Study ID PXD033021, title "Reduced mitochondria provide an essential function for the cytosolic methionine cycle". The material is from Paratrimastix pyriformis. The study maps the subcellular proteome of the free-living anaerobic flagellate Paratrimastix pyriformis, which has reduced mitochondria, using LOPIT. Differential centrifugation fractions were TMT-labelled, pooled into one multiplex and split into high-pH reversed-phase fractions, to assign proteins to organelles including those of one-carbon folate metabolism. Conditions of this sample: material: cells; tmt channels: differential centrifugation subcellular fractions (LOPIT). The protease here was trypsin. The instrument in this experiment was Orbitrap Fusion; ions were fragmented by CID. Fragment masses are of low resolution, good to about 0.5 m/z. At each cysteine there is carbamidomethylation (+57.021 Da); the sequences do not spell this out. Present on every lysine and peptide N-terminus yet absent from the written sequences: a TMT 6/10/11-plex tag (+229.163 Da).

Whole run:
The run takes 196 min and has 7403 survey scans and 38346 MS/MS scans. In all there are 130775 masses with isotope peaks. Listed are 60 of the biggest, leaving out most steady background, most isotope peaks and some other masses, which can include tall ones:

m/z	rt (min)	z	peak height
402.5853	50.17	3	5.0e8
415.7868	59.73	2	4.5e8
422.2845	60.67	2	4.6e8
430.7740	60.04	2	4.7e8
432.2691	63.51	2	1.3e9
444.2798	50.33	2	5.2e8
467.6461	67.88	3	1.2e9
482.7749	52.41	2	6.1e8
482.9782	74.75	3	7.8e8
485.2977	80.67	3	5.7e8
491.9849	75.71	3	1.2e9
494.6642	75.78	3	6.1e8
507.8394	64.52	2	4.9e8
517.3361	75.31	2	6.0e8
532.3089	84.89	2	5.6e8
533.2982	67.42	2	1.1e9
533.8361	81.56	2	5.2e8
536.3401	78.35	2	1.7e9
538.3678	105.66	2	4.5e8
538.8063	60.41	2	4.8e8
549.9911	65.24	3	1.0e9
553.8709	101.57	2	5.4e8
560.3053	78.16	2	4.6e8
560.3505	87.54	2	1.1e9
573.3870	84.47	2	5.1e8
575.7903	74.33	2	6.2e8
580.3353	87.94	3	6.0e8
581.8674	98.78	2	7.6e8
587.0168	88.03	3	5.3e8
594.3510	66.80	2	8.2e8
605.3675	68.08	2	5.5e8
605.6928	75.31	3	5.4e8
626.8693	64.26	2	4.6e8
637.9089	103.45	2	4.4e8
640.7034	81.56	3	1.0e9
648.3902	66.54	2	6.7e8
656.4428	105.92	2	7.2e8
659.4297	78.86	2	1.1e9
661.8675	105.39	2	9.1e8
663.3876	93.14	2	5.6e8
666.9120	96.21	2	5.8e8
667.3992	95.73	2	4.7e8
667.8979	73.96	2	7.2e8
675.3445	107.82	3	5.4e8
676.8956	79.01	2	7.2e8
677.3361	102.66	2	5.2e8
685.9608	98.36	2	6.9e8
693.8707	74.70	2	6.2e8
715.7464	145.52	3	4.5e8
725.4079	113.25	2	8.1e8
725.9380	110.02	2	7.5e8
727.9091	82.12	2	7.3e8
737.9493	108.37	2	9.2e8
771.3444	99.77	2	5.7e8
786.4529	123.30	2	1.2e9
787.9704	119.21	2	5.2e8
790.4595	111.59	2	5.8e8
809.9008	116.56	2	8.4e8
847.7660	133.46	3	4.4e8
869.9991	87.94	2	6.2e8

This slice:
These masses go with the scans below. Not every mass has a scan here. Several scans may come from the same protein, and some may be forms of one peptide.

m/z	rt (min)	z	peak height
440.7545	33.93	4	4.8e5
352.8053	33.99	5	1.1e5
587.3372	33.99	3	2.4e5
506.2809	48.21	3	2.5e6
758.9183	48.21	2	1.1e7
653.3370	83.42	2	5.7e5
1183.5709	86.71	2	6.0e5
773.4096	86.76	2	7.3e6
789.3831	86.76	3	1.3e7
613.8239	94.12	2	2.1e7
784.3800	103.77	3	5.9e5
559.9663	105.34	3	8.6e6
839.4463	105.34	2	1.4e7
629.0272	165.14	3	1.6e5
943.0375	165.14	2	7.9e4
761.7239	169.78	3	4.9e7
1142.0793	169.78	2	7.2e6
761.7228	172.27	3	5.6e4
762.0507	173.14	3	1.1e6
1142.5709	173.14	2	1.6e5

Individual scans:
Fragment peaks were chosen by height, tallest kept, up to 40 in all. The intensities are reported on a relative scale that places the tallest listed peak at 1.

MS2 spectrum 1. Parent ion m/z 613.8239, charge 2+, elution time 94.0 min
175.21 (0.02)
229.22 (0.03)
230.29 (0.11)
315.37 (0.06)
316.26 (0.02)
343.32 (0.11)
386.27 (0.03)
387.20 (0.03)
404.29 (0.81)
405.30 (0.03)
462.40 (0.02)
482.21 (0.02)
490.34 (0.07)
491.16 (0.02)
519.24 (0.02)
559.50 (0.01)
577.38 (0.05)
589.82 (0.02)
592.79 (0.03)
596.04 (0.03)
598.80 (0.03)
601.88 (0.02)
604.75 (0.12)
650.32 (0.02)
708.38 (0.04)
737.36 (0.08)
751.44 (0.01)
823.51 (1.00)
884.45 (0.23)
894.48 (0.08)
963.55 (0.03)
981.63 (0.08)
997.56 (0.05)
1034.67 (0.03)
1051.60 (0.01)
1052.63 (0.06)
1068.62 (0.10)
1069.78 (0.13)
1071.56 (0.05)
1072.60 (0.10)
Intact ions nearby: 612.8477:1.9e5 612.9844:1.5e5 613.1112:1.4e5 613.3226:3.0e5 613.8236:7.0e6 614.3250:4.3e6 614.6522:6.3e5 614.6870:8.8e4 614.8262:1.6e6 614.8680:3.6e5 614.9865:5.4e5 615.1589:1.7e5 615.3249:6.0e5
Sequences that fit: {"LFSMDASAR": "99%"}
Ions assigned: 175.21 -> y1 | 404.29 -> y4 | 519.24 -> y5 | 650.32 -> y6 | 737.36 -> y7 | 884.45 -> y8 | 343.32 -> b1 | 490.34 -> b2 | 577.38 -> b3 | 708.38 -> b4 | 823.51 -> b5 | 894.48 -> b6 | 981.63 -> b7 | 1052.63 -> b8 | 229.22 -> y2-NH3 | 386.27 -> y4-H2O | 963.55 -> b7-H2O | 1034.67 -> b8-H2O | 462.40 -> a2 | 604.75 -> precursor-H2O 2+ | 405.30 -> y4 M+1 | 491.16 -> b2 M+1

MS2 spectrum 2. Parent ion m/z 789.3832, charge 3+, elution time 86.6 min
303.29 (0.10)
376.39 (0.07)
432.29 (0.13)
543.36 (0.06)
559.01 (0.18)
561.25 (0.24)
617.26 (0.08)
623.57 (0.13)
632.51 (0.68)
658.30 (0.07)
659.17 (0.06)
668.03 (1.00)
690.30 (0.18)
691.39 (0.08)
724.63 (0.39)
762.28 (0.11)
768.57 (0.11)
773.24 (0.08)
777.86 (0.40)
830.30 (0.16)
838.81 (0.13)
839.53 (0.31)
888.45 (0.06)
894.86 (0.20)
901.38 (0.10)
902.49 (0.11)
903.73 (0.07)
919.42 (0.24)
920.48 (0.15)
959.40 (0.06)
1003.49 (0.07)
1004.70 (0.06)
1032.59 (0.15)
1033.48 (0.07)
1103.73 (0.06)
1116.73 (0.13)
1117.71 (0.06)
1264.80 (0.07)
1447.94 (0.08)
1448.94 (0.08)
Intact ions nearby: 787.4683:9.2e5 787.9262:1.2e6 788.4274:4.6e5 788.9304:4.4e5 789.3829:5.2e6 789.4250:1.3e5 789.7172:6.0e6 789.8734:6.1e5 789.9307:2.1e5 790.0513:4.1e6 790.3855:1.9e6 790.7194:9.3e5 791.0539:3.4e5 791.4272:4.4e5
Sequences that fit: {"AAQGTTEDLM[Oxidation]ALQTEEEQR": "99%"}
Ions assigned: 303.29 -> y2 | 432.29 -> y3 | 561.25 -> y4 | 690.30 -> y5 | 919.42 -> y7 | 1032.59 -> y8 | 1103.73 -> y9 | 658.30 -> b5 | 888.45 -> b7 | 1003.49 -> b8 | 1116.73 -> b9 | 559.01 -> b9 2+ | 632.51 -> b10 2+ | 668.03 -> b11 2+ | 1447.94 -> b12 | 724.63 -> b12 2+ | 838.81 -> b14 2+ | 901.38 -> y7-H2O | 902.49 -> y7-NH3 | 623.57 -> b10-H2O 2+ | 830.30 -> b14-H2O 2+ | 691.39 -> y5 M+1 | 920.48 -> y7 M+1 | 1117.71 -> b9 M+1 | 1448.94 -> b12 M+1

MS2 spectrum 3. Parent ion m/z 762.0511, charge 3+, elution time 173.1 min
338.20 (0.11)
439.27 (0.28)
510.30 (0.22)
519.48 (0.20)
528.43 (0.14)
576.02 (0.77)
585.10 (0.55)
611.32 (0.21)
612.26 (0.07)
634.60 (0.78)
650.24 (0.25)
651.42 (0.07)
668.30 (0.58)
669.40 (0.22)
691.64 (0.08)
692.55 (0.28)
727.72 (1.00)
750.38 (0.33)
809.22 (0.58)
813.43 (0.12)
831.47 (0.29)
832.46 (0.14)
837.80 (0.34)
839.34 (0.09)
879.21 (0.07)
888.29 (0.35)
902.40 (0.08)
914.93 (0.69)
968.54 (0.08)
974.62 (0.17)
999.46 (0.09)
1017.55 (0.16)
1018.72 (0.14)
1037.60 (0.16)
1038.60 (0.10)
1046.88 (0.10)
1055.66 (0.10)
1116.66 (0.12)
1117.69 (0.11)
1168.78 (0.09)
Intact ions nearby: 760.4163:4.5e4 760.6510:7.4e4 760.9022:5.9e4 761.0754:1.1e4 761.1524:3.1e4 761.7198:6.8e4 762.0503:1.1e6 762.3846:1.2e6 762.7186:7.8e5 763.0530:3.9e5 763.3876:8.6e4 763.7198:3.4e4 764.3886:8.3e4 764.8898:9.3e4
Sequences that fit: {"FTDVFQ[Deamidated]SIVDAYGTATYR": "98%"}
Ions assigned: 338.20 -> y2 | 439.27 -> y3 | 510.30 -> y4 | 611.32 -> y5 | 668.30 -> y6 | 831.47 -> y7 | 902.40 -> y8 | 1017.55 -> y9 | 1116.66 -> y10 | 968.54 -> b6 | 528.43 -> b7 2+ | 1168.78 -> b8 | 585.10 -> b8 2+ | 634.60 -> b9 2+ | 727.72 -> b11 2+ | 809.22 -> b12 2+ | 837.80 -> b13 2+ | 888.29 -> b14 2+ | 813.43 -> y7-H2O | 999.46 -> y9-H2O | 1037.60 -> b7-H2O | 879.21 -> b14-H2O 2+ | 1055.66 -> b7 or b17 2+ | 612.26 -> y5 M+1 | 669.40 -> y6 M+1 | 832.46 -> y7 M+1

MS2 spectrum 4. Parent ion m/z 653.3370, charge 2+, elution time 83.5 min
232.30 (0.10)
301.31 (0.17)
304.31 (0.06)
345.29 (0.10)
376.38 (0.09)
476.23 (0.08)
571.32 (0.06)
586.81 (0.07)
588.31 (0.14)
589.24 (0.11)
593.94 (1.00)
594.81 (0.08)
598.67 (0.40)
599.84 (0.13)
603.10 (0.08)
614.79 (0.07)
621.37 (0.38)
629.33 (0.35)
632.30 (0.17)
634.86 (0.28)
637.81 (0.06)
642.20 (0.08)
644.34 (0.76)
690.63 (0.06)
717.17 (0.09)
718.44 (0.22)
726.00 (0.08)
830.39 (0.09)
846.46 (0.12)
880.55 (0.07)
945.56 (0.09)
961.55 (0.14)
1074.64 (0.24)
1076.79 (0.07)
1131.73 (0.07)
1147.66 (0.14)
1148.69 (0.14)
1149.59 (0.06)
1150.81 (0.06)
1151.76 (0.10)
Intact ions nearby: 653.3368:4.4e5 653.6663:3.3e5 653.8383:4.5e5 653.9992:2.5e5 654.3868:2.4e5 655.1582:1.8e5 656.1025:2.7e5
Sequences that fit: {"DMLEQVEGR": "99%"}
Ions assigned: 232.30 -> y2 | 588.31 -> y5 | 830.39 -> y7 | 961.55 -> y8 | 345.29 -> b1 | 476.23 -> b2 | 718.44 -> b4 | 846.46 -> b5 | 945.56 -> b6 | 1074.64 -> b7 | 1131.73 -> b8 | 644.34 -> precursor-H2O 2+

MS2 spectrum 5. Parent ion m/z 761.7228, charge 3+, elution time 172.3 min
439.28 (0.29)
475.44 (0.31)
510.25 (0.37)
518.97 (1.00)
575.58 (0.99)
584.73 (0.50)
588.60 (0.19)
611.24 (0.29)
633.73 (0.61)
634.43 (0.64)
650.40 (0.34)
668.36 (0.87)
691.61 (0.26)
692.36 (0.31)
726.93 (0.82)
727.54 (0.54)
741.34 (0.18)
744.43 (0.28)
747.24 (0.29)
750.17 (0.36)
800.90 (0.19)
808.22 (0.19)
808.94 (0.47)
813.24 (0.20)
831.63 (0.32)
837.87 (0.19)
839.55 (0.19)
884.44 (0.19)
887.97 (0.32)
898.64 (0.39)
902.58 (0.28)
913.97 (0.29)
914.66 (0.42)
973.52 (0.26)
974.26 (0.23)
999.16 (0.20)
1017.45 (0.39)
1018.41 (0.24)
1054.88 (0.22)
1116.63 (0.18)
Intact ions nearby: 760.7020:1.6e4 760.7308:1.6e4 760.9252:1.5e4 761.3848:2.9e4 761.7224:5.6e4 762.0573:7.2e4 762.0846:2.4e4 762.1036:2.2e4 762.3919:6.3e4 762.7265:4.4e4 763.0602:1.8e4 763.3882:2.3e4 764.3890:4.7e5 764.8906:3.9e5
Relative to scan 3, this peptide measures about 0.98 Da lighter. The peaks in common include that scan's y3, y4, y5, y6, y8, y9 and y10.
Sequences that fit: {"FTDVFQSIVDAYGTATYR": "99%"}
Ions assigned: 439.28 -> y3 | 510.25 -> y4 | 611.24 -> y5 | 668.36 -> y6 | 902.58 -> y8 | 1017.45 -> y9 | 1116.63 -> y10 | 692.36 -> b4 | 839.55 -> b5 | 633.73 -> b9 2+ | 691.61 -> b10 2+ | 726.93 -> b11 2+ | 973.52 -> b16 2+ | 884.44 -> y8-H2O | 913.97 -> b15-H2O 2+ | 1018.41 -> y9 M+1

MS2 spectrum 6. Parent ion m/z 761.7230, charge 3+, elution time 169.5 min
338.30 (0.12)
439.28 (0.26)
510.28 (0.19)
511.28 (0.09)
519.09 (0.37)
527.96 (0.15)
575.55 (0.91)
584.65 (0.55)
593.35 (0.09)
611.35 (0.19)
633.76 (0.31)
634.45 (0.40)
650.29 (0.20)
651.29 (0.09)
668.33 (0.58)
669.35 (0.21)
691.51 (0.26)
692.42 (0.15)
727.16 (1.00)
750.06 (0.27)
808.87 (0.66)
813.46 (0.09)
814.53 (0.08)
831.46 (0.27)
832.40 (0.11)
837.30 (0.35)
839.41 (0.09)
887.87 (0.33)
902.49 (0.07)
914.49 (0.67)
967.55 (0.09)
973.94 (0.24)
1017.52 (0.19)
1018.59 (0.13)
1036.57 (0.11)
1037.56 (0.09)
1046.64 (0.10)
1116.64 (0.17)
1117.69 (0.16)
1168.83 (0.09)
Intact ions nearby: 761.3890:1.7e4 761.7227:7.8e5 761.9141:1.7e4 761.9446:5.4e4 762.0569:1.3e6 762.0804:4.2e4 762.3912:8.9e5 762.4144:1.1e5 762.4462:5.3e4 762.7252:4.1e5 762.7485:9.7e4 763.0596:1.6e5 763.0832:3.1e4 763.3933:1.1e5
The same precursor as scan 5, but 3 min earlier. Recurring here: scan 5's b16 2+, y3, y4, y5, y6, y8, y9 and y10.
Sequences that fit: {"FTDVFQSIVDAYGTATYR": "99%"}
Ions assigned: 338.30 -> y2 | 439.28 -> y3 | 510.28 -> y4 | 611.35 -> y5 | 668.33 -> y6 | 831.46 -> y7 | 902.49 -> y8 | 1017.52 -> y9 | 1116.64 -> y10 | 593.35 -> b3 | 839.41 -> b5 | 967.55 -> b6 | 527.96 -> b7 2+ | 633.76 -> b9 2+ | 691.51 -> b10 2+ | 727.16 -> b11 2+ | 808.87 -> b12 2+ | 837.30 -> b13 2+ | 887.87 -> b14 2+ | 973.94 -> b16 2+ | 813.46 -> y7-H2O | 1036.57 -> b7-H2O | 511.28 -> y4 M+1 | 669.35 -> y6 M+1 | 832.40 -> y7 M+1 | 1018.59 -> y9 M+1

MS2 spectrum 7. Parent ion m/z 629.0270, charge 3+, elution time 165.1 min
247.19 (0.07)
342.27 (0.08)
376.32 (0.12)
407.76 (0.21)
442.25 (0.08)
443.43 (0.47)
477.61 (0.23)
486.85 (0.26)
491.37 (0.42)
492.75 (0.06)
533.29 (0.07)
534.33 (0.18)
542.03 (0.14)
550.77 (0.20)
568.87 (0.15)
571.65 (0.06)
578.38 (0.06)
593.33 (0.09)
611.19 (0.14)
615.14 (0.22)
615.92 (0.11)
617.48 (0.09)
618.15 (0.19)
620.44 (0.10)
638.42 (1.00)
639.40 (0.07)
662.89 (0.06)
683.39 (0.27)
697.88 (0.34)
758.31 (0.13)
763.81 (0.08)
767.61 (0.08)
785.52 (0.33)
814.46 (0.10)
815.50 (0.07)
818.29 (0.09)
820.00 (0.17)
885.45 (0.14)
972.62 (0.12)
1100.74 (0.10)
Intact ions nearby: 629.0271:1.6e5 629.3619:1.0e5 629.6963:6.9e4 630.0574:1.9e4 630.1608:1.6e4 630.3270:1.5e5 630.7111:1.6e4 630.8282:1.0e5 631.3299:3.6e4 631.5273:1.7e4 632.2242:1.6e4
Sequences that fit: {"LVLQMASQFFDK": "99%"}
Ions assigned: 376.32 -> y1 | 491.37 -> y2 | 638.42 -> y3 | 785.52 -> y4 | 442.25 -> b2 | 683.39 -> b4 | 342.27 -> b4 2+ | 814.46 -> b5 | 407.76 -> b5 2+ | 885.45 -> b6 | 443.43 -> b6 2+ | 972.62 -> b7 | 486.85 -> b7 2+ | 1100.74 -> b8 | 550.77 -> b8 2+ | 697.88 -> b10 2+ | 620.44 -> y3-H2O | 542.03 -> b8-H2O 2+ | 639.40 -> y3 M+1 | 815.50 -> b5 M+1

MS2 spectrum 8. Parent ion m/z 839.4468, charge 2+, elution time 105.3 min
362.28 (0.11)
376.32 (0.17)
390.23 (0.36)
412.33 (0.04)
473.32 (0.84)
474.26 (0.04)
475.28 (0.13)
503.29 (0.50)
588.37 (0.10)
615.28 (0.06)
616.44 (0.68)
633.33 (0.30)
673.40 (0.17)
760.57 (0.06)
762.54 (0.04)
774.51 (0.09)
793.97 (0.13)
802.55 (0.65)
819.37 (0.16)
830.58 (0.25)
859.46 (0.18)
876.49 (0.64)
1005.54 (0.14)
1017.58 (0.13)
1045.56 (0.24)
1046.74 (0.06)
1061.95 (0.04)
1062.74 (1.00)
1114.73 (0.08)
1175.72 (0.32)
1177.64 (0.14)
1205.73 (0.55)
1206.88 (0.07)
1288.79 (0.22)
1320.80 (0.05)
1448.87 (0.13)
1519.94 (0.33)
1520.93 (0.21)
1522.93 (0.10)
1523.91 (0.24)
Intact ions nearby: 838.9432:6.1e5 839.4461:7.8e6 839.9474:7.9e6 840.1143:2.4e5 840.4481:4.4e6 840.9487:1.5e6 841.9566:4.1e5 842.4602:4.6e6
Sequences that fit: {"CLIGEGWCPK": "99%"}
Ions assigned: 376.32 -> y1 | 473.32 -> y2 | 633.33 -> y3 | 819.37 -> y4 | 876.49 -> y5 | 1005.54 -> y6 | 1062.74 -> y7 | 1175.72 -> y8 | 1288.79 -> y9 | 390.23 -> b1 | 503.29 -> b2 | 616.44 -> b3 | 673.40 -> b4 | 802.55 -> b5 | 859.46 -> b6 | 1045.56 -> b7 | 1205.73 -> b8 | 615.28 -> y3-H2O | 362.28 -> a1 | 475.28 -> a2 | 588.37 -> a3 | 774.51 -> a5 | 1017.58 -> a7 | 1177.64 -> a8 | 830.58 -> precursor-H2O 2+ | 474.26 -> y2 M+1 | 1046.74 -> b7 M+1 | 1206.88 -> b8 M+1

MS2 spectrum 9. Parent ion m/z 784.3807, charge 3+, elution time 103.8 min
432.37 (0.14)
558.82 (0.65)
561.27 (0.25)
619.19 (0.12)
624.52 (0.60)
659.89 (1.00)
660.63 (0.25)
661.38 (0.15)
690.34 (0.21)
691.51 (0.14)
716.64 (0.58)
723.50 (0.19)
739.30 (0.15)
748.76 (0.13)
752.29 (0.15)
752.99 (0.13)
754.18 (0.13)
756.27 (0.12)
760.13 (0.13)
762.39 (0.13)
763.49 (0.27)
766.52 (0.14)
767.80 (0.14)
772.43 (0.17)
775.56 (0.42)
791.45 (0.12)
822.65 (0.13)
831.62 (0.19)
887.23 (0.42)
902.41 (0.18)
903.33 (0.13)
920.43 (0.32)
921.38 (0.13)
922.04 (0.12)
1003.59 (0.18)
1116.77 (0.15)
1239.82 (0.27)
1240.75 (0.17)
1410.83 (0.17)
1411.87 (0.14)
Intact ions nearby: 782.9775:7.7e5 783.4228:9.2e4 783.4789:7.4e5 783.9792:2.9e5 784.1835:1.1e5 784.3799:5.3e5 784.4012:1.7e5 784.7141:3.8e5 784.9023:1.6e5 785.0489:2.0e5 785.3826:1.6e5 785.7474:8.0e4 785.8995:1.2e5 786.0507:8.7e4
Compared with scan 2, the neutral mass is about 15.01 Da lighter. Recurring here: scan 2's b8, b9 2+, y3, y4 and y5. Shifted by that mass, divided by the ion's charge: scan 2's b10 2+ to 624.52, b12 2+ to 716.64, b14 2+ to 831.62.
Sequences that fit: {"AAQGTTEDLMALQ[Deamidated]TEEEQR": "90%"}
Ions assigned: 432.37 -> y3 | 561.27 -> y4 | 690.34 -> y5 | 791.45 -> y6 | 920.43 -> y7 | 1003.59 -> b8 | 558.82 -> b9 2+ | 624.52 -> b10 2+ | 659.89 -> b11 2+ | 716.64 -> b12 2+ | 831.62 -> b14 2+ | 902.41 -> y7-H2O | 723.50 -> y12-H2O 2+ | 822.65 -> b14-H2O 2+ | 887.23 -> b15-H2O 2+ | 903.33 -> y7-H2O M+1 | 921.38 -> y7 M+1

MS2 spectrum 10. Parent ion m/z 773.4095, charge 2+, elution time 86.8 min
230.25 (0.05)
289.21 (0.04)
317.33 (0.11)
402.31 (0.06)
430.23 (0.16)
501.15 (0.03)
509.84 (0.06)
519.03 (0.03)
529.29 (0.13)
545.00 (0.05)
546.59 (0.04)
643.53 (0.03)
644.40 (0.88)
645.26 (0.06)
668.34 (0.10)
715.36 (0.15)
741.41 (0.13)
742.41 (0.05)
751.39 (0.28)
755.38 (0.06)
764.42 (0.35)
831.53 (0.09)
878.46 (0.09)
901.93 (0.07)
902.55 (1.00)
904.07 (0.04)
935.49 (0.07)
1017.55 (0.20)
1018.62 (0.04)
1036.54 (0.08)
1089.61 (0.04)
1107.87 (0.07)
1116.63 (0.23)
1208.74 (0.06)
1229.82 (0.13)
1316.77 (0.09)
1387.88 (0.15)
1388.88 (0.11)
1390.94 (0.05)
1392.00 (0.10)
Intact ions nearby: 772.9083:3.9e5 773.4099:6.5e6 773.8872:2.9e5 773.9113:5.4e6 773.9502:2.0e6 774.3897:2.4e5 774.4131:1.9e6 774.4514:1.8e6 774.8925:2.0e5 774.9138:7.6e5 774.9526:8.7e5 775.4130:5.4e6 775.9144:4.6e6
Relative to scan 5, the neutral mass is about 737.34 Da lighter. Recurring here: scan 5's y6, y8, y9 and y10.
Sequences that fit: {"SIVDAYGTATYR": "99%"}
Ions assigned: 668.34 -> y6 | 831.53 -> y7 | 902.55 -> y8 | 1017.55 -> y9 | 1116.63 -> y10 | 1229.82 -> y11 | 317.33 -> b1 | 430.23 -> b2 | 529.29 -> b3 | 644.40 -> b4 | 715.36 -> b5 | 878.46 -> b6 | 935.49 -> b7 | 1036.54 -> b8 | 1107.87 -> b9 | 1208.74 -> b10 | 1089.61 -> b9-H2O | 289.21 -> a1 | 402.31 -> a2 | 764.42 -> precursor-H2O 2+ | 645.26 -> b4 M+1

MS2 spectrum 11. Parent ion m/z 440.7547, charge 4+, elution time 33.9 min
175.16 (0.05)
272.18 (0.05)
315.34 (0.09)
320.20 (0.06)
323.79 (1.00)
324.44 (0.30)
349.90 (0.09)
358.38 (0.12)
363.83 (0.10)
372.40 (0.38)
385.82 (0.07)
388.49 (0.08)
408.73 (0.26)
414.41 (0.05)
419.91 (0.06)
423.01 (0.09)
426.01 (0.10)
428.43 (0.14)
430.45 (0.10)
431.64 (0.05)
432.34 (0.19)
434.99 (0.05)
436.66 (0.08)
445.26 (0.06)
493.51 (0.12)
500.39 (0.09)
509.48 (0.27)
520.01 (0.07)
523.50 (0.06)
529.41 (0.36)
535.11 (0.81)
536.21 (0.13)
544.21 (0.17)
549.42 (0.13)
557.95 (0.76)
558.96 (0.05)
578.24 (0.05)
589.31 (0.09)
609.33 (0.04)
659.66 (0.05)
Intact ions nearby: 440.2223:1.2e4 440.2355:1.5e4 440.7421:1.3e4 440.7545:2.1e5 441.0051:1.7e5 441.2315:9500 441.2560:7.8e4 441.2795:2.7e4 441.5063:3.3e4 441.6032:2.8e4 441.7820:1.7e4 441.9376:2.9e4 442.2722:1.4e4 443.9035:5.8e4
Sequences that fit: {"RGYHEIEGGKR": "99%"}
Ions assigned: 175.16 -> y1 | 589.31 -> y3 | 323.79 -> y4 2+ | 388.49 -> y5 2+ | 509.48 -> y7 2+ | 659.66 -> y9 2+ | 493.51 -> b6 2+ | 557.95 -> b7 2+ | 529.41 -> b10 3+ | 358.38 -> a1 | 372.40 -> b4 2+ or b7 3+

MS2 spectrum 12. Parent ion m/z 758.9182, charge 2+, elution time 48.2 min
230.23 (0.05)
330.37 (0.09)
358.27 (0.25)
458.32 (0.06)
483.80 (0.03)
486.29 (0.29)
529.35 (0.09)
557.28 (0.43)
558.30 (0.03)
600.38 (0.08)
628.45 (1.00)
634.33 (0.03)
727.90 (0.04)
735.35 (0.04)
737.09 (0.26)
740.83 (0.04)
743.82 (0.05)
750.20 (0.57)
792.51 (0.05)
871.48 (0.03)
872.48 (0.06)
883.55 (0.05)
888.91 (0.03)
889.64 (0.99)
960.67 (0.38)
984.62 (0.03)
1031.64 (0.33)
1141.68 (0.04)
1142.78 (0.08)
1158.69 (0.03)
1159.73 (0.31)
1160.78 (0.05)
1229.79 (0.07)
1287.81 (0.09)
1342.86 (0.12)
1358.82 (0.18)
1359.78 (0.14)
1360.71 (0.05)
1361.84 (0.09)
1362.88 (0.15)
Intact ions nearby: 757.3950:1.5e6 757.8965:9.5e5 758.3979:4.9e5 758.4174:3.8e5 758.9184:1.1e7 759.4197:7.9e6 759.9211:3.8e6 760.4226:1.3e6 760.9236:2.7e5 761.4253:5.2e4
Sequences that fit: {"QQAAPGTTSSALR": "99%"}
Ions assigned: 634.33 -> y6 | 735.35 -> y7 | 792.51 -> y8 | 889.64 -> y9 | 960.67 -> y10 | 1031.64 -> y11 | 1159.73 -> y12 | 358.27 -> b1 | 486.29 -> b2 | 557.28 -> b3 | 628.45 -> b4 | 883.55 -> b7 | 984.62 -> b8 | 1158.69 -> b10 | 1229.79 -> b11 | 1342.86 -> b12 | 871.48 -> y9-H2O | 872.48 -> y9-NH3 | 1142.78 -> y12-NH3 | 330.37 -> a1 | 458.32 -> a2 | 529.35 -> a3 | 600.38 -> a4 | 750.20 -> precursor-H2O 2+ | 558.30 -> b3 M+1 | 1160.78 -> y12 M+1

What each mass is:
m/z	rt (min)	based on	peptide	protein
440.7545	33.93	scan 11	RGYHEIEGGKR	V-type proton ATPase subunit a (A0ABQ8U8U1)
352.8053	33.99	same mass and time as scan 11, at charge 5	RGYHEIEGGKR	V-type proton ATPase subunit a (A0ABQ8U8U1)
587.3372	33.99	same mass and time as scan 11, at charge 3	RGYHEIEGGKR	V-type proton ATPase subunit a (A0ABQ8U8U1)
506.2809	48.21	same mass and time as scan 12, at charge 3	QQAAPGTTSSALR	V-type proton ATPase subunit a (A0ABQ8U8U1)
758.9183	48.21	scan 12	QQAAPGTTSSALR	V-type proton ATPase subunit a (A0ABQ8U8U1)
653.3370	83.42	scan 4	DMLEQVEGR	V-type proton ATPase subunit a (A0ABQ8U8U1)
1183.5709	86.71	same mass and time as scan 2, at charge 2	AAQGTTEDLM[Oxidation]ALQTEEEQR	V-type proton ATPase subunit a (A0ABQ8U8U1)
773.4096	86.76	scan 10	SIVDAYGTATYR	V-type proton ATPase subunit a (A0ABQ8U8U1)
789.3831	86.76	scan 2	AAQGTTEDLM[Oxidation]ALQTEEEQR	V-type proton ATPase subunit a (A0ABQ8U8U1)
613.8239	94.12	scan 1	LFSMDASAR	V-type proton ATPase subunit a (A0ABQ8U8U1)
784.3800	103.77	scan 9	AAQGTTEDLMALQ[Deamidated]TEEEQR	V-type proton ATPase subunit a (A0ABQ8U8U1)
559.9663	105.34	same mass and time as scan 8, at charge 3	CLIGEGWCPK	V-type proton ATPase subunit a (A0ABQ8U8U1)
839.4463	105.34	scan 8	CLIGEGWCPK	V-type proton ATPase subunit a (A0ABQ8U8U1)
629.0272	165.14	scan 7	LVLQMASQFFDK	V-type proton ATPase subunit a (A0ABQ8U8U1)
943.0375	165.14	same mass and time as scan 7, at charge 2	LVLQMASQFFDK	V-type proton ATPase subunit a (A0ABQ8U8U1)
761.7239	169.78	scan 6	FTDVFQSIVDAYGTATYR	V-type proton ATPase subunit a (A0ABQ8U8U1)
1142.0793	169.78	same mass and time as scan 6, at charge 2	FTDVFQSIVDAYGTATYR	V-type proton ATPase subunit a (A0ABQ8U8U1)
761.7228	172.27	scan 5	FTDVFQSIVDAYGTATYR	V-type proton ATPase subunit a (A0ABQ8U8U1)
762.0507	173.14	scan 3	FTDVFQ[Deamidated]SIVDAYGTATYR	V-type proton ATPase subunit a (A0ABQ8U8U1)
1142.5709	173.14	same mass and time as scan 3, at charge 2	FTDVFQ[Deamidated]SIVDAYGTATYR	V-type proton ATPase subunit a (A0ABQ8U8U1)

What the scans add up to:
- Scans 1, 2, 3, 4, 5, 6, 7, 8, 9, 10, 11 and 12: 9 peptides of V-type proton ATPase subunit a (PAPYR_10425, A0ABQ8U8U1). These scans cover residues 133-163, 171-183, 272-280, 325-343, 386-403 and 658-668 of its 804 residues.